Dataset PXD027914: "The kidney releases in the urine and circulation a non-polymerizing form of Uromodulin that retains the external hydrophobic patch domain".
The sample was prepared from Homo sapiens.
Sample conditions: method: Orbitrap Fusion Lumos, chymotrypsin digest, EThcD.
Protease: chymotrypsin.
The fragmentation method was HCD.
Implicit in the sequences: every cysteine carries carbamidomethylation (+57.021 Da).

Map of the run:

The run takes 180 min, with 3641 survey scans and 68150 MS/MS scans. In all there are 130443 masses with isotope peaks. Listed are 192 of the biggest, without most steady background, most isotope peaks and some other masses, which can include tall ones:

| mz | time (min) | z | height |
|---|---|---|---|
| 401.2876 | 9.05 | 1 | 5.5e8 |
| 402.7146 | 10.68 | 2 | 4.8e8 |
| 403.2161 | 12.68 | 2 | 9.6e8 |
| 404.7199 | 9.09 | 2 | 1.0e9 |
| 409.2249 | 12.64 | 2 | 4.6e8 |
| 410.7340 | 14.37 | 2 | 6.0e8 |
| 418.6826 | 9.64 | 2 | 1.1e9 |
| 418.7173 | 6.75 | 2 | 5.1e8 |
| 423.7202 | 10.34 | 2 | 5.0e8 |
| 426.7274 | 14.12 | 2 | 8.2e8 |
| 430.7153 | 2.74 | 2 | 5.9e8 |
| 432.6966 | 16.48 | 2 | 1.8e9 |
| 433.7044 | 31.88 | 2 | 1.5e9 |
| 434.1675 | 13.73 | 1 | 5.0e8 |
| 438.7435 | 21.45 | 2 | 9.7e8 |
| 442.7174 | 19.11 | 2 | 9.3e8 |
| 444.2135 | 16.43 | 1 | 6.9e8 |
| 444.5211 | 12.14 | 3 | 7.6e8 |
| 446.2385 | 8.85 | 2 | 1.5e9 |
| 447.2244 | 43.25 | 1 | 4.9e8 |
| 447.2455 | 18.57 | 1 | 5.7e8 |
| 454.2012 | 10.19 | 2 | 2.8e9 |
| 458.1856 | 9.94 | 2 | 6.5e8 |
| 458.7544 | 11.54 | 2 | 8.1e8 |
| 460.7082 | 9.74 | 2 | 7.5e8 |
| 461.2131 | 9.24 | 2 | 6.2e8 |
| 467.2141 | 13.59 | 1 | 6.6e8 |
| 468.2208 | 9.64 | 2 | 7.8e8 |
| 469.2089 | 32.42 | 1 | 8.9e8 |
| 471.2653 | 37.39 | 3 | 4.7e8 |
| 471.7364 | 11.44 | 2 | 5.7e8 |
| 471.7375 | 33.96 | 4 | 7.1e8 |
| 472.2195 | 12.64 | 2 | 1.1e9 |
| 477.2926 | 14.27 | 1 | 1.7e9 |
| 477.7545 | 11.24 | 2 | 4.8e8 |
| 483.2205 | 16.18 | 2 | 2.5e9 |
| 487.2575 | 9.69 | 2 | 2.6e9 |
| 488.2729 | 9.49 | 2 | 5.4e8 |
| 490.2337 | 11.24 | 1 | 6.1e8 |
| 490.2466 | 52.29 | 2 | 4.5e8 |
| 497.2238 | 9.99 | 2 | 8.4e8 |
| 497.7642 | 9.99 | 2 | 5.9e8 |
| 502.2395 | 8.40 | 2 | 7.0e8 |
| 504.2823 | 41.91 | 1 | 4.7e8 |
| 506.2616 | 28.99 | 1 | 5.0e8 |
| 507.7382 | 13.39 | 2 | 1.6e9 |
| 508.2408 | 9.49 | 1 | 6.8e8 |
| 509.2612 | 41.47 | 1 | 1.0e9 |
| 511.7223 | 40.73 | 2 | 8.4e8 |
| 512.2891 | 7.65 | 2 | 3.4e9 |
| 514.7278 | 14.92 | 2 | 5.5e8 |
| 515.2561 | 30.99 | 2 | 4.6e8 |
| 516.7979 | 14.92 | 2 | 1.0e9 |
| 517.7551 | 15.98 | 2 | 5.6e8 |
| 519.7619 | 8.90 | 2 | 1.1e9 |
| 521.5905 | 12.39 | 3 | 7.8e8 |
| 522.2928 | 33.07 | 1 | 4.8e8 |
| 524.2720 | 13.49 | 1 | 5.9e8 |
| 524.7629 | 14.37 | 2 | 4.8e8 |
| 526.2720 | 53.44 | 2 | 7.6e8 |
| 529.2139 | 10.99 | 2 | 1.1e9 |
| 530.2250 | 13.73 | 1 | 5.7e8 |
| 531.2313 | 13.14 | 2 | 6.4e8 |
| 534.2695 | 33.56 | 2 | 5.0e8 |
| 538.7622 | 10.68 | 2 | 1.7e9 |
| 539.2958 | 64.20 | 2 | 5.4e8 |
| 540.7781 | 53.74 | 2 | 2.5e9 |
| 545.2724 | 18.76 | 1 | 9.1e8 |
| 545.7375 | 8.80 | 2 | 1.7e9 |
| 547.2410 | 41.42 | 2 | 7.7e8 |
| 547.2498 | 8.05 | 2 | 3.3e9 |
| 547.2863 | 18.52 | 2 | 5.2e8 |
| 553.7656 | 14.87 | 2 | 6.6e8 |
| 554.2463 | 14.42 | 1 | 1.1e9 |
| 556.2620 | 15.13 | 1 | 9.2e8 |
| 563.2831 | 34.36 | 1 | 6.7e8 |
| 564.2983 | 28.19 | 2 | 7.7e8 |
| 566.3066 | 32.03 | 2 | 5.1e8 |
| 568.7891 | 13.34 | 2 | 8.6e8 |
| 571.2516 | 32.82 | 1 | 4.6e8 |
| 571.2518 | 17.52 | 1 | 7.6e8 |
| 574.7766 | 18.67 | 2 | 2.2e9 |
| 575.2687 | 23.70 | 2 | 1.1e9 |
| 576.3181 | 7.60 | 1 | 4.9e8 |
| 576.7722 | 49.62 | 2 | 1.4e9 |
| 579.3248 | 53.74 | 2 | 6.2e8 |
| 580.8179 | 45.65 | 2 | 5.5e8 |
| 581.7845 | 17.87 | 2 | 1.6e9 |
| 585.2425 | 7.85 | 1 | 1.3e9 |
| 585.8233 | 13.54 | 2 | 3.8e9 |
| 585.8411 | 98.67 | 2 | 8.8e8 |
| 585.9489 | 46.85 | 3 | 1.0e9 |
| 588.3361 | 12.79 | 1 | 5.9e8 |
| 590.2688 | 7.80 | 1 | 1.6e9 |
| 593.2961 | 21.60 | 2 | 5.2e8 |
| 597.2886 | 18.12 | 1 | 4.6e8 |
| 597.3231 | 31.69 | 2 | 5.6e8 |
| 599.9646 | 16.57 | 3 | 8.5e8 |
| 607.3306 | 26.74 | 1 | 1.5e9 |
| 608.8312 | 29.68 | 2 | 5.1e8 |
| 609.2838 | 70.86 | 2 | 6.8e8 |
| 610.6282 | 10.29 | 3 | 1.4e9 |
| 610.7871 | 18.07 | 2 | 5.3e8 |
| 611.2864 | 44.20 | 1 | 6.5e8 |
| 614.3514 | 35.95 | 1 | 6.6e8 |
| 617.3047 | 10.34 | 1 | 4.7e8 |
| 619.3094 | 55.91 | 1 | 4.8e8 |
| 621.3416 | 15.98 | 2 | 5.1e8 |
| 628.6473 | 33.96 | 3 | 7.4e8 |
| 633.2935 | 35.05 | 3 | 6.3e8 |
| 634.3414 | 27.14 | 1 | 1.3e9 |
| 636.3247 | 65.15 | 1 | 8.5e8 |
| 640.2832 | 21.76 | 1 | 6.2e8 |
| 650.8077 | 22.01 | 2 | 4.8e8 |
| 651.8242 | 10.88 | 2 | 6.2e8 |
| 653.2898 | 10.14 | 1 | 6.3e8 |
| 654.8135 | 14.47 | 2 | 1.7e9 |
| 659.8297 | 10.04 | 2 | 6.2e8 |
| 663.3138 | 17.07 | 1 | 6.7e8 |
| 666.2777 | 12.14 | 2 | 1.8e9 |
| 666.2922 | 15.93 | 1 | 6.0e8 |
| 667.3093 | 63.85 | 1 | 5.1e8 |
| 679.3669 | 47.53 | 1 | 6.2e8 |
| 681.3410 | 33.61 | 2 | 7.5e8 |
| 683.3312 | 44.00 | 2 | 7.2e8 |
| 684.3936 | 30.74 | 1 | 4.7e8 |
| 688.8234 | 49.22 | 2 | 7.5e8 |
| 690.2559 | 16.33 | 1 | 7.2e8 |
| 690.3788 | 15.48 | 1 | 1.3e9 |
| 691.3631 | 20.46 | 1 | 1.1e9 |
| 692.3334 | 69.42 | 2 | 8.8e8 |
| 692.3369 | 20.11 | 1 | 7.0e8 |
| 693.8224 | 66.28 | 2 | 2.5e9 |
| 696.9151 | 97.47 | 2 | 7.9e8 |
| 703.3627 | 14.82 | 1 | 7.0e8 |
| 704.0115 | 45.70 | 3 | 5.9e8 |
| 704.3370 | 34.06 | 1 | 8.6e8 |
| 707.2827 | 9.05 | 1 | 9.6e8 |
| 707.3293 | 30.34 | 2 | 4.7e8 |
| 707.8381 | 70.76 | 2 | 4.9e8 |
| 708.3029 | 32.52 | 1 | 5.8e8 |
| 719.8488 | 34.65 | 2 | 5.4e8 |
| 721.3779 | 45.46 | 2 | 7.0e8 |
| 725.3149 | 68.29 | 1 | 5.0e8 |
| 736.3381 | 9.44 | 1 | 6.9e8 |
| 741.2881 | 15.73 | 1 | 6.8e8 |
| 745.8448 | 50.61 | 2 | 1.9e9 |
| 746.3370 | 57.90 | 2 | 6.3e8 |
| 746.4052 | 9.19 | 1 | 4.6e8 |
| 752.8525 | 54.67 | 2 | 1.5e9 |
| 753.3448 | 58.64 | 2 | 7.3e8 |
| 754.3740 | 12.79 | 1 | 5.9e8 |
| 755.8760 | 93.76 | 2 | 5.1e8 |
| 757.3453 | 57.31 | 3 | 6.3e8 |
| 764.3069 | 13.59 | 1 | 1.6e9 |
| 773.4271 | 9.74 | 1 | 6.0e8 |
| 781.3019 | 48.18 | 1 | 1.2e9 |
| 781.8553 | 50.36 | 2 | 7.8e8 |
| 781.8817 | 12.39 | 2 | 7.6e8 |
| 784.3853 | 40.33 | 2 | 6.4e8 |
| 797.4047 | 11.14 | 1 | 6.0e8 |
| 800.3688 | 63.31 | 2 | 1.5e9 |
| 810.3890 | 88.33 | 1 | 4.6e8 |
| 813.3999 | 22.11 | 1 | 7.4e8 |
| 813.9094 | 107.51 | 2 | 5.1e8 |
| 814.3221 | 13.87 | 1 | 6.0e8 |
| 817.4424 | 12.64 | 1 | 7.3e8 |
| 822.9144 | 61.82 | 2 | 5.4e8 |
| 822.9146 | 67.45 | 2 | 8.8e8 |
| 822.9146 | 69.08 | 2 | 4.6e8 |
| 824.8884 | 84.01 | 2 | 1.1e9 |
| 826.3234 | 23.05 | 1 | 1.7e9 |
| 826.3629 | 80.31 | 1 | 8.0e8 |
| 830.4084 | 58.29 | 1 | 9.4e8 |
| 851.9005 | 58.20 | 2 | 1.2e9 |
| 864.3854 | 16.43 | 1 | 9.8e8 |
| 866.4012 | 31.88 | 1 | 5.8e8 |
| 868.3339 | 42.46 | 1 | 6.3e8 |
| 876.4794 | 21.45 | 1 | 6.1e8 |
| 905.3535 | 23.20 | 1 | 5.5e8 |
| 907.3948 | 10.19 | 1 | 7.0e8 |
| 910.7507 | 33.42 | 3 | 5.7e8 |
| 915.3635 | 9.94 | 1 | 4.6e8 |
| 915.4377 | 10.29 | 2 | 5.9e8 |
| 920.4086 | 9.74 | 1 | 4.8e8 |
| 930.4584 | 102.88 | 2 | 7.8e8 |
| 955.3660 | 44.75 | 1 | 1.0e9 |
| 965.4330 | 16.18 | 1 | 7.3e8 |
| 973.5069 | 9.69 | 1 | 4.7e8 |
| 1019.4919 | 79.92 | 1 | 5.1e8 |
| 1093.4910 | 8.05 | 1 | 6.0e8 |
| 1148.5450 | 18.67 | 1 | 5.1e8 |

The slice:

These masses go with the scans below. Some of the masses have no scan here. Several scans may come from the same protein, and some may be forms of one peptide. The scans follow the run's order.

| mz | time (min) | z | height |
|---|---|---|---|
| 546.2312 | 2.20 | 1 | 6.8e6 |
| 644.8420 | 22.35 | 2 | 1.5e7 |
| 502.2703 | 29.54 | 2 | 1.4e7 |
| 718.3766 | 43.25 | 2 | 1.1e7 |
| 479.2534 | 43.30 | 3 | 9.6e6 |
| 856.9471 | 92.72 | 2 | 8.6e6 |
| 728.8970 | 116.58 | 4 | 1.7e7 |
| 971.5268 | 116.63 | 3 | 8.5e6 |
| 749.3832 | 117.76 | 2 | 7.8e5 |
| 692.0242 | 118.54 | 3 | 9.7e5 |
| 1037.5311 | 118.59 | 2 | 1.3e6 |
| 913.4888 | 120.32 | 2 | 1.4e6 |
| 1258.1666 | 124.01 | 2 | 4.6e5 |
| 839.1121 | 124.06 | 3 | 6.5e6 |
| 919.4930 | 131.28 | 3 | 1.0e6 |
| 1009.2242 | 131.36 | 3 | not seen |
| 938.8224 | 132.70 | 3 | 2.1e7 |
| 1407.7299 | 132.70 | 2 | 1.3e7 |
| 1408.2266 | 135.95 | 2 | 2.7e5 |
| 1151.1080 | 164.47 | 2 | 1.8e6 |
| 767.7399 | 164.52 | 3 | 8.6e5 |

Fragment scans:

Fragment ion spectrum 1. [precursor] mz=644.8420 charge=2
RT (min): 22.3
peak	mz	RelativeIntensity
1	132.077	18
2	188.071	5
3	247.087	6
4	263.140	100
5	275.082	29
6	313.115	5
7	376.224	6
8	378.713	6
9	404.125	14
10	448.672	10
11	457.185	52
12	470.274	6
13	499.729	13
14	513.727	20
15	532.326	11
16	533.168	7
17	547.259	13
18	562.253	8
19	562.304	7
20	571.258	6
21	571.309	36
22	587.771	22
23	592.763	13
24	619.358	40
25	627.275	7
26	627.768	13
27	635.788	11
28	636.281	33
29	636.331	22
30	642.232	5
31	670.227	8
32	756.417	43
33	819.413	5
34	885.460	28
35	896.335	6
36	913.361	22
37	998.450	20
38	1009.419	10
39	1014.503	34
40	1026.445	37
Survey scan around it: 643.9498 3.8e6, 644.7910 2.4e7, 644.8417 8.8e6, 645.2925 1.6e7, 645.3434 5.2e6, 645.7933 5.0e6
Assignments: y8 = 819.413 | b4 = 470.274 | b11++ = 562.304 | parent-NH3++ = 636.331
Putative peptide: REALPGSGQARF
Match confidence: uncertain
Close rivals: nothing close

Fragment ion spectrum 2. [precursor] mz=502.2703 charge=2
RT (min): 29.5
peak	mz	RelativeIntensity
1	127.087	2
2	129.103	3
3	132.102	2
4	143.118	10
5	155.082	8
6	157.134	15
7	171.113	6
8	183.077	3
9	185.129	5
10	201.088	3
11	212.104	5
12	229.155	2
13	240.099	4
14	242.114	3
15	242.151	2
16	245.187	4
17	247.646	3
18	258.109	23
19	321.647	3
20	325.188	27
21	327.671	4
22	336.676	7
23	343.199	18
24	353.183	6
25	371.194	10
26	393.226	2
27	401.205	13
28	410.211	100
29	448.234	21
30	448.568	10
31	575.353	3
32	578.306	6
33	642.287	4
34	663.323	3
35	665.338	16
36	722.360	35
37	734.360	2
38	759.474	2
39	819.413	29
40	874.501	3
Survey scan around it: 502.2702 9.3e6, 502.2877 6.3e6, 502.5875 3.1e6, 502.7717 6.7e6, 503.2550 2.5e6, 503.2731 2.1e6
Assignments: y3 +ARF = 393.226 | y5 +GQ = 578.306 | y6 +S = 665.338 | y7 +G = 722.360 | y8 +P = 819.413 | y8++ = 410.211 | b2 +AL = 185.129 | y8-H2O++ = 401.205 | a2 = 157.134 | int. PG-CO = 127.087 | int. PG = 155.082 | int. PGS = 242.114
Putative peptide: ALPGSGQARF
Match confidence: secure
Close rivals: nothing close

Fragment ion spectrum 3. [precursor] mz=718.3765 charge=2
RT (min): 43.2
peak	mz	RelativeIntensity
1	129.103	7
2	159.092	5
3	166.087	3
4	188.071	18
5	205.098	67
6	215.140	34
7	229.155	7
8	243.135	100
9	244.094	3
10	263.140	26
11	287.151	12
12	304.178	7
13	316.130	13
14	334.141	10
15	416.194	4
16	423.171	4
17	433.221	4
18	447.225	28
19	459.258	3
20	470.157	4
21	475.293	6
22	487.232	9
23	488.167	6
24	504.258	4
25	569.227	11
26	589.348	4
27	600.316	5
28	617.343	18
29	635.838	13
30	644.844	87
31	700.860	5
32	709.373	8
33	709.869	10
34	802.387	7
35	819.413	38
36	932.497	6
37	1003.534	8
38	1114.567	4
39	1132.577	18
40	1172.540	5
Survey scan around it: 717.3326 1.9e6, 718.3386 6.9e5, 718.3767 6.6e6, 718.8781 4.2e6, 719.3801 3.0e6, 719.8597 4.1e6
Assignments: y1 +F = 166.087 | y8 = 819.413 | y9 +L = 932.497 | y10 +A = 1003.534 | y11 +E = 1132.577 | y12++ +R = 644.844 | b2 +FR = 304.178 | b3 +E = 433.221 | b4 +A = 504.258 | b5 +L = 617.343 | b11 = 1114.567 | b12++ +R = 635.838 | y8-NH3 = 802.387 | b2-NH3 = 287.151 | b3-NH3 = 416.194 | b4-NH3 = 487.232 | b5-NH3 = 600.316 | a5 = 589.348 | parent-H2O++ = 709.373 | parent-NH3++ = 709.869
Putative peptide: FREALPGSGQARF
Match confidence: secure
Close rivals: nothing close

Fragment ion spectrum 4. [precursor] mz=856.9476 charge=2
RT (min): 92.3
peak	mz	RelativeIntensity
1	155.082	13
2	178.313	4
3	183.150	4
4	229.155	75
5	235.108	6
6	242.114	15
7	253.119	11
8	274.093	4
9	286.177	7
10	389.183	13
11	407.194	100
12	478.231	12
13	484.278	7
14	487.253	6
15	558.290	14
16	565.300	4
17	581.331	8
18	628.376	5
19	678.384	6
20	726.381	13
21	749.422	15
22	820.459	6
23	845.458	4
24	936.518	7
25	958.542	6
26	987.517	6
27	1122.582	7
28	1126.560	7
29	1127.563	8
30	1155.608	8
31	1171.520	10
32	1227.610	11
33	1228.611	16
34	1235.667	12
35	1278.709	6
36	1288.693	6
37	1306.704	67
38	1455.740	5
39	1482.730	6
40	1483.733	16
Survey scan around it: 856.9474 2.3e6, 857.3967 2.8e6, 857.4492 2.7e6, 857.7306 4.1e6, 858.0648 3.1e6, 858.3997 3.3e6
Assignments: y2 +SF = 253.119 | y4 +PG = 407.194 | y5 +A = 478.231 | y10 = 987.517 | y12 +PA = 1155.608 | b5 = 487.253 | b6 +A = 558.290 | b8 +PA = 726.381 | b10 +PI = 936.518 | b12 +GE = 1122.582 | b13 +L = 1235.667 | b14 +A = 1306.704 | y2-H2O = 235.108 | y4-H2O = 389.183 | b14-H2O = 1288.693 | a14 = 1278.709 | int. PG = 155.082 | int. PGS = 242.114 | int. PAPIGE = 565.300 | int. PIGELA = 581.331
Putative peptide: SKEAAAPAPIGELAPGSF
Match confidence: probable
Close rivals: nothing close

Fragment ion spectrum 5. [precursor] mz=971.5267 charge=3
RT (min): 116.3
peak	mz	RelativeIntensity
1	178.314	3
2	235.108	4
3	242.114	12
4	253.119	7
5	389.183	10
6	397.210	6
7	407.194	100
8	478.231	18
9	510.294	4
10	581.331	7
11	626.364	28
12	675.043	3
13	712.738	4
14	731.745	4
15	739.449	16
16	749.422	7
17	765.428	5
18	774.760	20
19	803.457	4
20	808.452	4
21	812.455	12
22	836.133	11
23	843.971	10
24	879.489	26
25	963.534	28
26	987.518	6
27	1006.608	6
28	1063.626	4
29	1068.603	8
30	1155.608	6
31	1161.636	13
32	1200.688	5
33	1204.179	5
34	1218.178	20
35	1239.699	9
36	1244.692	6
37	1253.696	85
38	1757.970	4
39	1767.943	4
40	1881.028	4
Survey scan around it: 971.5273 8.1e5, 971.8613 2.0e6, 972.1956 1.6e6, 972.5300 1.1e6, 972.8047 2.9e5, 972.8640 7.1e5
Relative to scan 4, this peptide measures about 1199.68 Da heavier. Recurring here: that scan's y2, y4, y5, y10 and y12. Moved by the same mass: that scan's b6 to 1757.970 (b18 here).
Assignments: y2 +SF = 253.119 | y4 +PG = 407.194 | y5 +A = 478.231 | y10 = 987.518 | y12 +PA = 1155.608 | b6 = 626.364 | b7 +L = 739.449 | b10 +PGL = 1006.608 | b11 +G = 1063.626 | b12 +H = 1200.688 | b16++ = 808.452 | b17++ +A = 843.971 | b18 +A = 1757.970 | b18++ = 879.489 | b20++ +PA = 963.534 | b22++ +PI = 1068.603 | b24++ +GE = 1161.636 | b25++ +L = 1218.178 | b26++ +A = 1253.696 | y2-H2O = 235.108 | y4-H2O = 389.183 | b26-H2O++ = 1244.692 | int. PGS = 242.114 | int. PIGE = 397.210 | int. PIGEL = 510.294 | int. PIGELA = 581.331
Putative peptide: RAVAIDLPGLGHSKEAAAPAPIGELAPGSF
Match confidence: probable
Close rivals: nothing close

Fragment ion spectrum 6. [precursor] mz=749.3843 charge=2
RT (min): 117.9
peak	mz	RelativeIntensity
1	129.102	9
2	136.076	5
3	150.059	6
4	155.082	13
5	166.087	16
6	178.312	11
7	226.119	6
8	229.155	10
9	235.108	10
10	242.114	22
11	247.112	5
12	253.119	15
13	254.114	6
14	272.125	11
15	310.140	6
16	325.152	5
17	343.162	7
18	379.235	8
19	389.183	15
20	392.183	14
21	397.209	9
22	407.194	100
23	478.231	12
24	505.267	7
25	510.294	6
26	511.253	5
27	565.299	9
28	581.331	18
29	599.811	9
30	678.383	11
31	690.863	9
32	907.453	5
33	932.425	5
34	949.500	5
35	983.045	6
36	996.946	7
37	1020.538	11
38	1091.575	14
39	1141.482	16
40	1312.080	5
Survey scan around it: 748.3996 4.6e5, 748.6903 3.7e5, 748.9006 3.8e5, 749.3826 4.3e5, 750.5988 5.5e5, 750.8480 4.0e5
Relative to scan 4, the neutral mass is about 215.13 Da lighter. Recurring here: that scan's y2, y4 and y5. Shifted by that mass: that scan's b5 to 272.125 (b3 here), b6 to 343.162 (b4 here), b8 to 511.253 (b6 here), b12 to 907.453 (b10 here), b13 to 1020.538 (b11 here).
Assignments: y1 +F = 166.087 | y2 +S = 253.119 | y3 +G = 310.140 | y4 +P = 407.194 | y5 +A = 478.231 | b3 +EAA = 272.125 | b4 +A = 343.162 | b6 +PA = 511.253 | b10 = 907.453 | b11 +L = 1020.538 | b12 +A = 1091.575 | y2-H2O = 235.108 | y4-H2O = 389.183 | b3-H2O = 254.114 | b4-H2O = 325.152 | int. PG = 155.082 | int. APG = 226.119 | int. PGS = 242.114 | int. PAPI = 379.235 | int. PIGE = 397.209 | int. PIGEL = 510.294 | int. PAPIGE = 565.299 | int. PIGELA = 581.331
Putative peptide: EAAAPAPIGELAPGSF
Match confidence: secure
Close rivals: nothing close

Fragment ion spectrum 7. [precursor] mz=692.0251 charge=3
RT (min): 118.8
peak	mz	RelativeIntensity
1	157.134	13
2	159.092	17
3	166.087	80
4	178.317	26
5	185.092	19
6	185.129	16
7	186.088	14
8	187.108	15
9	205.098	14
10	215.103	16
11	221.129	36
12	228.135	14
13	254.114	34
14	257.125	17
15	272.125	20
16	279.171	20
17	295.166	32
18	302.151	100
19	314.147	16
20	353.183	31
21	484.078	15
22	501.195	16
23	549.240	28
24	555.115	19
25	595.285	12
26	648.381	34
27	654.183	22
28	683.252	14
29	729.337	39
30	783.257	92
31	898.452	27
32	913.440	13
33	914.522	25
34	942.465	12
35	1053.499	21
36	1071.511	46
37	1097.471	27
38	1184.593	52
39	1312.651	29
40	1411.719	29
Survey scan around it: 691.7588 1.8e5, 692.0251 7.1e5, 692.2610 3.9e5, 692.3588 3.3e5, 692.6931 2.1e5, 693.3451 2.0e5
Assignments: y1 +F = 166.087 | y2 +L = 279.171 | b2 +(+42.01)-AA = 185.092 | b3 +S = 272.125 | b8 = 913.440 | b10 +GT = 1071.511 | b11 +I = 1184.593 | b12 +Q = 1312.651 | b13 +V = 1411.719 | b17++ = 898.452 | b3-H2O = 254.114 | b4-H2O = 353.183 | b10-H2O = 1053.499 | int. GQA = 257.125 | int. QGQ = 314.147
Putative peptide: (+42.01)-AASVEQREGTIQVQGQALF
Match confidence: secure
Close rivals: nothing close

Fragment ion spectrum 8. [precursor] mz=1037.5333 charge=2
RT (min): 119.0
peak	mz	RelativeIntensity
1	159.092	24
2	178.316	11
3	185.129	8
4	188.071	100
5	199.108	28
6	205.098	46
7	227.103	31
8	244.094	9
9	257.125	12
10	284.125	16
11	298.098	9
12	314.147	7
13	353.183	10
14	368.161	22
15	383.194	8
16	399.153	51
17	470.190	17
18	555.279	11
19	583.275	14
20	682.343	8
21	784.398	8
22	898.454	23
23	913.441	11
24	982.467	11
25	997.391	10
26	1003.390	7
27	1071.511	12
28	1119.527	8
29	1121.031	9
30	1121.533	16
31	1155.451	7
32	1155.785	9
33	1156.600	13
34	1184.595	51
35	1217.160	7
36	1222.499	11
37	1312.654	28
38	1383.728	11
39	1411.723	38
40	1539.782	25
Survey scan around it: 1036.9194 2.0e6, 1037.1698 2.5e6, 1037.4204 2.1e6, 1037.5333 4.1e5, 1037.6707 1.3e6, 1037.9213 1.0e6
The same neutral mass as scan 7, at another charge and at about the same time. Recurring here: scan 7's b8, b10, b11, b12, b13 and b17++.
Assignments: b7 = 784.398 | b8 +E = 913.441 | b10 +GT = 1071.511 | b11 +I = 1184.595 | b12 +Q = 1312.654 | b13 +V = 1411.723 | b14 +Q = 1539.782 | b17++ +GQA = 898.454 | b4-H2O = 353.183 | a11 = 1156.600 | a13 = 1383.728 | int. GQA = 257.125 | int. QGQ = 314.147
Putative peptide: (+42.01)-AASVEQREGTIQVQGQALF
Match confidence: probable
Close rivals: nothing close

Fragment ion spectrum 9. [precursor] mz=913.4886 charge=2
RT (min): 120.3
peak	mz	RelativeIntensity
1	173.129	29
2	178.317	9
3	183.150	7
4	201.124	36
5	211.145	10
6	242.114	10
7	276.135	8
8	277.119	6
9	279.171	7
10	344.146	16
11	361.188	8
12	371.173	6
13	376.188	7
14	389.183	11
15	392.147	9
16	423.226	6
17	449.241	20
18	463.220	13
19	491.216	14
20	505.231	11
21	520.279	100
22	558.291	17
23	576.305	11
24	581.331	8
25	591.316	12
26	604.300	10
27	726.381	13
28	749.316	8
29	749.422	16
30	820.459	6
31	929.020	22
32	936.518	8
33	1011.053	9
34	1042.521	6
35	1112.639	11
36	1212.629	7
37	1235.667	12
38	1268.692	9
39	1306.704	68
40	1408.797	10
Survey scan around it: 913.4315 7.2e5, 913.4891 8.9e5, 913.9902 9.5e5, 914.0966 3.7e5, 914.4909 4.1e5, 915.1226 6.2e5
Compared with scan 4, this peptide measures about 113.08 Da heavier. Recurring here: that scan's b6, b8, b10, b13 and b14. Moved by the same mass: that scan's y4 to 520.279 (y5 here), y5 to 591.316 (y6 here), y12 to 1268.692 (y13 here).
Assignments: y2 +FL = 279.171 | y4 +GS = 423.226 | y5 +P = 520.279 | y6 +A = 591.316 | y13 = 1268.692 | b6 = 558.291 | b8 +PA = 726.381 | b10 +PI = 936.518 | b13 +GEL = 1235.667 | b14 +A = 1306.704 | int. PI-CO = 183.150 | int. PI = 211.145 | int. PGS = 242.114 | int. PGSF = 389.183 | int. PIGELA = 581.331
Putative peptide: SKEAAAPAPIGELAPGSFL
Match confidence: probable
Close rivals: nothing close

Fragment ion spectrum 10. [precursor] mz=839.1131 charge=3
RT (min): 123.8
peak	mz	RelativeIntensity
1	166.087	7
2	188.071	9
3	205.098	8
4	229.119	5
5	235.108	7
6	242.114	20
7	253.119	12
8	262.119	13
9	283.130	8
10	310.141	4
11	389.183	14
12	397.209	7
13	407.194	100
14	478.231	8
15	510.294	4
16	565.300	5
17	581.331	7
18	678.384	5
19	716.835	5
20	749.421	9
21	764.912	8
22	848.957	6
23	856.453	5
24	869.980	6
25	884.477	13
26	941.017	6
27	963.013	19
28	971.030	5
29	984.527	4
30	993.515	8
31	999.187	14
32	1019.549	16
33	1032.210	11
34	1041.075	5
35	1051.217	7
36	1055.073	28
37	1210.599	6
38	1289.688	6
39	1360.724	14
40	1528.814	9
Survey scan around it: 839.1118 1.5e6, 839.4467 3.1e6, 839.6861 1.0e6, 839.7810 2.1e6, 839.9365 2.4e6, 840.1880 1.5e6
Against scan 5, this peptide measures about 397.24 Da lighter. Recurring here: that scan's y2, y4 and y5. Shifted by that mass, divided by the ion's charge: scan 5's b6 to 229.119 (b2 here), b18 to 1360.724 (b14 here), b20++ to 764.912 (b16++ here), b22++ to 869.980 (b18++ here), b24++ to 963.013 (b20++ here).
Assignments: y1 +F = 166.087 | y2 +S = 253.119 | y3 +G = 310.141 | y4 +P = 407.194 | y5 +A = 478.231 | b2 +ID = 229.119 | b13 = 1289.688 | b14 +A = 1360.724 | b16 +PA = 1528.814 | b16++ = 764.912 | b18++ +PI = 869.980 | b20++ +GE = 963.013 | b21++ +L = 1019.549 | b22++ +A = 1055.073 | y2-H2O = 235.108 | y4-H2O = 389.183 | b11-H2O++ = 565.300 | int. PGS = 242.114 | int. PIGE = 397.209 | int. PIGEL = 510.294 | int. PIGELA = 581.331
Putative peptide: IDLPGLGHSKEAAAPAPIGELAPGSF
Match confidence: probable
Close rivals: nothing close

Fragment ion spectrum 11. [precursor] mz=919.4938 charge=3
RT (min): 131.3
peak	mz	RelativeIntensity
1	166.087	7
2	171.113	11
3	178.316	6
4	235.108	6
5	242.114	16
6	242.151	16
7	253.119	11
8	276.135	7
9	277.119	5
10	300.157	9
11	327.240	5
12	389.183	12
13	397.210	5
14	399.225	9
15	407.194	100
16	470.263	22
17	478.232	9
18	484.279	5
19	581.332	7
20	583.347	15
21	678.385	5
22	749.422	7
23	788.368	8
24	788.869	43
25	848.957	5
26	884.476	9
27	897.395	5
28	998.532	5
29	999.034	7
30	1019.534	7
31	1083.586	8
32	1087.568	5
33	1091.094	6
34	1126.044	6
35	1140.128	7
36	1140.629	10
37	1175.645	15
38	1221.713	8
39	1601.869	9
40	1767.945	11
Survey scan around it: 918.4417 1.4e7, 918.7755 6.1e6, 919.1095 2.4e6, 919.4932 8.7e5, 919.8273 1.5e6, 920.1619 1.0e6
Compared with scan 5, the neutral mass is about 156.10 Da lighter. The peaks in common include scan 5's y2, y4 and y5. Moved by the same mass, divided by the ion's charge: scan 5's b6 to 470.263 (b5 here), b7 to 583.347 (b6 here), b18 to 1601.869 (b17 here), b24++ to 1083.586 (b23++ here), b25++ to 1140.128 (b24++ here).
Assignments: y1 +F = 166.087 | y2 +S = 253.119 | y4 +PG = 407.194 | y5 +A = 478.232 | y23++ = 1087.568 | b2 +AV = 171.113 | b3 +A = 242.151 | b5 +ID = 470.263 | b6 +L = 583.347 | b17 = 1601.869 | b23++ = 1083.586 | b24++ +L = 1140.128 | b25++ +A = 1175.645 | y2-H2O = 235.108 | y4-H2O = 389.183 | int. PGS = 242.114 | int. AID = 300.157 | int. PIGE = 397.210 | int. VAID = 399.225 | int. PIGELA = 581.332 | b24++ 13C = 1140.629
Putative peptide: AVAIDLPGLGHSKEAAAPAPIGELAPGSF
Match confidence: probable
Close rivals: nothing close

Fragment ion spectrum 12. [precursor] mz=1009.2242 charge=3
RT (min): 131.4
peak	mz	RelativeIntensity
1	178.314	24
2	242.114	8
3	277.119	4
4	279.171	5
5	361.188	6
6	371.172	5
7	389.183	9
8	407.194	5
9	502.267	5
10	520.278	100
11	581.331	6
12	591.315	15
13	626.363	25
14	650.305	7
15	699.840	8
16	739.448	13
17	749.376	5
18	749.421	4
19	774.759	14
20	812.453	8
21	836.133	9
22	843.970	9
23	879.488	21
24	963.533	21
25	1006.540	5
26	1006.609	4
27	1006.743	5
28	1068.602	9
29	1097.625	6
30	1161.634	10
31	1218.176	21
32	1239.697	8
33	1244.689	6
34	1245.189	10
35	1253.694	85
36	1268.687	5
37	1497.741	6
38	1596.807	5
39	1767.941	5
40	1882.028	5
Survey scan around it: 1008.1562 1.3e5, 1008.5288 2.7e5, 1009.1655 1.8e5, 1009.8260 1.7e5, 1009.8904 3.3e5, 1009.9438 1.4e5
Relative to scan 5, the neutral mass is about 113.09 Da heavier. The peaks in common include scan 5's b10, b17++, b18++, b20++, b22++, b24++, b25++ and b26++. Moved by the same mass: scan 5's y4 to 520.278 (y5 here), y5 to 591.315 (y6 here), y12 to 1268.687 (y13 here).
Assignments: y2 +FL = 279.171 | y5 +PGS = 520.278 | y6 +A = 591.315 | y13 = 1268.687 | b6 = 626.363 | b7 +L = 739.448 | b10 +PGL = 1006.609 | b17++ = 843.970 | b18++ +A = 879.488 | b20++ +PA = 963.533 | b22++ +PI = 1068.602 | b24++ +GE = 1161.634 | b25++ +L = 1218.176 | b26++ +A = 1253.694 | y5-H2O = 502.267 | b26-H2O++ = 1244.689 | b26-NH3++ = 1245.189 | int. PGS = 242.114 | int. PGSF = 389.183 | int. PIGELA = 581.331
Putative peptide: RAVAIDLPGLGHSKEAAAPAPIGELAPGSFL
Match confidence: probable
Close rivals: nothing close

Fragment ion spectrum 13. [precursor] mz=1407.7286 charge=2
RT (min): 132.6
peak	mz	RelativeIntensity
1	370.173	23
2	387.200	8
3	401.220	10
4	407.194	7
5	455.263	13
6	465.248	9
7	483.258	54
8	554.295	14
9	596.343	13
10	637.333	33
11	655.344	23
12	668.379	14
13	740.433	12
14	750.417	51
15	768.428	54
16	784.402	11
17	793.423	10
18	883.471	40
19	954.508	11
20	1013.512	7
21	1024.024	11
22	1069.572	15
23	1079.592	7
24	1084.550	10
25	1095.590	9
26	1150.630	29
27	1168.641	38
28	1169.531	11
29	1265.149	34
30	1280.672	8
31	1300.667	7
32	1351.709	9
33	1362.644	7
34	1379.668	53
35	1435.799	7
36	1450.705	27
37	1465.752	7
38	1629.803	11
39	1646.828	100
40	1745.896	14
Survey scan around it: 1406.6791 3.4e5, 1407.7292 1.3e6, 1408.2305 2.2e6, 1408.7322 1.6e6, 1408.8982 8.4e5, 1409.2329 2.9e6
Assignments: y7 = 793.423 | y10 +CTD = 1169.531 | y12 +PI = 1379.668 | y13 +A = 1450.705 | y15 +PV = 1646.828 | y16 +V = 1745.896 | y19++ +PGF = 1024.024 | y24++ = 1265.149 | y25++ +A = 1300.667 | b7 = 655.344 | b8 +L = 768.428 | b11 +PGF = 1069.572 | b12 +V = 1168.641 | b15 +PVA = 1435.799 | y12-NH3 = 1362.644 | y15-NH3 = 1629.803 | b7-H2O = 637.333 | b8-H2O = 750.417 | b12-H2O = 1150.630 | a8 = 740.433 | int. PGSQ = 370.173 | int. PGFV = 401.220 | int. PGSQL = 483.258
Putative peptide: LTAPGSQLPGFVPVAPICTDKINAANY
Match confidence: probable
Close rivals: nothing close

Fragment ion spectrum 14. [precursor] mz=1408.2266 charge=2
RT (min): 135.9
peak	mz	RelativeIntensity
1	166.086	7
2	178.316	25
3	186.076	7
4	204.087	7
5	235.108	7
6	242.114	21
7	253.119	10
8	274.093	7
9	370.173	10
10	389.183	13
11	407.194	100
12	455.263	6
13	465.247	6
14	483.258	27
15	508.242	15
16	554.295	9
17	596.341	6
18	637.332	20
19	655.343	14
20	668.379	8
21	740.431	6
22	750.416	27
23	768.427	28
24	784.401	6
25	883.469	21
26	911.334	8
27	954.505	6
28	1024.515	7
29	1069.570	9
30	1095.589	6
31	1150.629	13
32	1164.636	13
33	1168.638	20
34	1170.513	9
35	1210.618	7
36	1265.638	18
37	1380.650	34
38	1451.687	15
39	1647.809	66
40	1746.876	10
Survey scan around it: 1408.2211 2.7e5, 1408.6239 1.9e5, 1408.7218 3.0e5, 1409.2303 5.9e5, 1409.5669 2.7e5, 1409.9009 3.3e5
Assignments: y10 = 1170.513 | y12 +PI = 1380.650 | y13 +A = 1451.687 | y15 +PV = 1647.809 | y16 +V = 1746.876 | y19++ +PGF = 1024.515 | y24++ = 1265.638 | b7 = 655.343 | b8 +L = 768.427 | b11 +PGF = 1069.570 | b12 +V = 1168.638 | b7-H2O = 637.332 | b8-H2O = 750.416 | b12-H2O = 1150.629 | a8 = 740.431 | int. PGS = 242.114 | int. PGSQ = 370.173 | int. PGSQL = 483.258
Putative peptide: LTAPGSQLPGFVPVAPICTDKIN(+0.98)AANY
Match confidence: uncertain
Close rivals: LTAPGSQLPGFVPVAPICTDKINAAN(+0.98)Y - outside chance
Too few site-determining ions to place the modification firmly.

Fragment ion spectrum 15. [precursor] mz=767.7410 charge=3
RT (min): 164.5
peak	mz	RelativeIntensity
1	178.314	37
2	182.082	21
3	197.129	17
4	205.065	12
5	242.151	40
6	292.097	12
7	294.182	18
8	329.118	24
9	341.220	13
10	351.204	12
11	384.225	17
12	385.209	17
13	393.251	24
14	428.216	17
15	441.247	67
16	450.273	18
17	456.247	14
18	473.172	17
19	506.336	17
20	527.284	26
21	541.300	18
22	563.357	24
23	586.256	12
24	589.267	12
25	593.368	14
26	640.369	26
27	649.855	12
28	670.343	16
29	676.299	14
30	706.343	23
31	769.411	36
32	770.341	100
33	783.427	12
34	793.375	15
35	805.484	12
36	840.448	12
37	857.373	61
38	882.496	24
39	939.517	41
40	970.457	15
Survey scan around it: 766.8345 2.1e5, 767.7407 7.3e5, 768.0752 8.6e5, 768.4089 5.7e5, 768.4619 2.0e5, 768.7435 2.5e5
Assignments: y1 +Y = 182.082 | y2 +M(+15.99) = 329.118 | y4 +SG = 473.172 | y5 +L = 586.256 | y7 +PS = 770.341 | y8 +S = 857.373 | y9 +I = 970.457 | b3 +AAV = 242.151 | b4 +V = 341.220 | b5 +D = 456.247 | b6 +A = 527.284 | b7 +L = 640.369 | b8 +E = 769.411 | b9 +L = 882.496 | b10 +G = 939.517 | y7-CH4SO = 706.343 | y8-CH4SO = 793.375 | int. PV = 197.129 | int. GM(+15.99) = 205.065 | int. SGM(+15.99) = 292.097 | int. PPV = 294.182 | int. GPPV = 351.204 | int. AVVD = 385.209 | int. PPVV = 393.251 | int. PPVVI = 506.336 | int. PSLSGM(+15.99) = 589.267 | int. PPVVIS = 593.368
Putative peptide: AAVVDALELGPPVVISPSLSGM(+15.99)Y
Match confidence: secure
Close rivals: nothing close

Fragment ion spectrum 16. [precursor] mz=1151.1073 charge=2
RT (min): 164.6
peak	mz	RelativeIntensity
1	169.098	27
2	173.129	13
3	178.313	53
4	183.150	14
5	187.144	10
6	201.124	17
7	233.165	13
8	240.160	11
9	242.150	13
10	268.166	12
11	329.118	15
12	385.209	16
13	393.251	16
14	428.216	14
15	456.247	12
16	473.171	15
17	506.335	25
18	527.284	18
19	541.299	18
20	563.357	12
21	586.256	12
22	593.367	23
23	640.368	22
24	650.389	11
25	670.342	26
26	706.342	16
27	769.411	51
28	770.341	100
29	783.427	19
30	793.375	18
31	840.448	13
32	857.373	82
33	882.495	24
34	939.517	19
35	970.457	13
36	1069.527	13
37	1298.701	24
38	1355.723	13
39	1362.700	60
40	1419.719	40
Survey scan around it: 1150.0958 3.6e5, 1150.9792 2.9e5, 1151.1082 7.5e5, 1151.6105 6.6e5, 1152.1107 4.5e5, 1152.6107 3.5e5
The same neutral mass as scan 15, in a different charge state and at about the same time. Recurring here: scan 15's b9, b10, y2, y4, y5, y7, y8 and y9.
Assignments: y2 +M(+15.99)Y = 329.118 | y4 +SG = 473.171 | y5 +L = 586.256 | y7 +PS = 770.341 | y8 +S = 857.373 | y9 +I = 970.457 | y10 +V = 1069.527 | y13 +PPV = 1362.700 | y14 +G = 1419.719 | b3 +AAV = 242.150 | b5 +VD = 456.247 | b6 +A = 527.284 | b7 +L = 640.368 | b8 +E = 769.411 | b9 +L = 882.495 | b10 +G = 939.517 | y7-CH4SO = 706.342 | y8-CH4SO = 793.375 | y13-CH4SO = 1298.701 | y14-CH4SO = 1355.723 | int. IS-CO = 173.129 | int. IS = 201.124 | int. LGP = 268.166 | int. AVVD = 385.209 | int. PPVV = 393.251 | int. PPVVI = 506.335 | int. PPVVIS = 593.367
Putative peptide: AAVVDALELGPPVVISPSLSGM(+15.99)Y
Match confidence: secure
Close rivals: nothing close

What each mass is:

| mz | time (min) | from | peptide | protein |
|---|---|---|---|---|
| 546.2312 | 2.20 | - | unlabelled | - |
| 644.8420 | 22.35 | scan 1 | REALPGSGQARF (uncertain) | ABHD14B, if the peptide is right |
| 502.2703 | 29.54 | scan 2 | ALPGSGQARF | ABHD14B |
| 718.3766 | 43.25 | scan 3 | FREALPGSGQARF | ABHD14B |
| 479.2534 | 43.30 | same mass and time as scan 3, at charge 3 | FREALPGSGQARF | ABHD14B |
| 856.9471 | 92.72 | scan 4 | SKEAAAPAPIGELAPGSF | ABHD14B |
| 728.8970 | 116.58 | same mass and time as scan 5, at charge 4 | RAVAIDLPGLGHSKEAAAPAPIGELAPGSF | ABHD14B |
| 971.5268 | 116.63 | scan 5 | RAVAIDLPGLGHSKEAAAPAPIGELAPGSF | ABHD14B |
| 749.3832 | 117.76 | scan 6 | EAAAPAPIGELAPGSF | ABHD14B |
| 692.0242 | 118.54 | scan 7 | (+42.01)-AASVEQREGTIQVQGQALF | ABHD14B |
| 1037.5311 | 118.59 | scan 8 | (+42.01)-AASVEQREGTIQVQGQALF | ABHD14B |
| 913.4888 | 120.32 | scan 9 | SKEAAAPAPIGELAPGSFL | ABHD14B |
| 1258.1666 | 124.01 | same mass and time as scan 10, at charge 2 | IDLPGLGHSKEAAAPAPIGELAPGSF | ABHD14B |
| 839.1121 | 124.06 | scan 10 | IDLPGLGHSKEAAAPAPIGELAPGSF | ABHD14B |
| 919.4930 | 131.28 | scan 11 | AVAIDLPGLGHSKEAAAPAPIGELAPGSF | ABHD14B |
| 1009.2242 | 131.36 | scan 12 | RAVAIDLPGLGHSKEAAAPAPIGELAPGSFL | ABHD14B |
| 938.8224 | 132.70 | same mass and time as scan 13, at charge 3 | LTAPGSQLPGFVPVAPICTDKINAANY | ABHD14B |
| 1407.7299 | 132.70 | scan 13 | LTAPGSQLPGFVPVAPICTDKINAANY | ABHD14B |
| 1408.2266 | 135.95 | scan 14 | LTAPGSQLPGFVPVAPICTDKIN(+0.98)AANY (site uncertain) | ABHD14B |
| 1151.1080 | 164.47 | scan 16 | AAVVDALELGPPVVISPSLSGM(+15.99)Y | ABHD14B |
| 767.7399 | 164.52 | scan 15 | AAVVDALELGPPVVISPSLSGM(+15.99)Y | ABHD14B |

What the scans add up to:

- Scans 2, 3, 4, 5, 6, 7, 8, 9, 10, 11, 12, 13, 14, 15 and 16: 12 peptides of Putative protein-lysine deacylase ABHD14B (ABHD14B, Q96IU4). These scans cover residues 2-33, 63-116 and 121-147 of its 210 residues. Scan 1 may belong here too.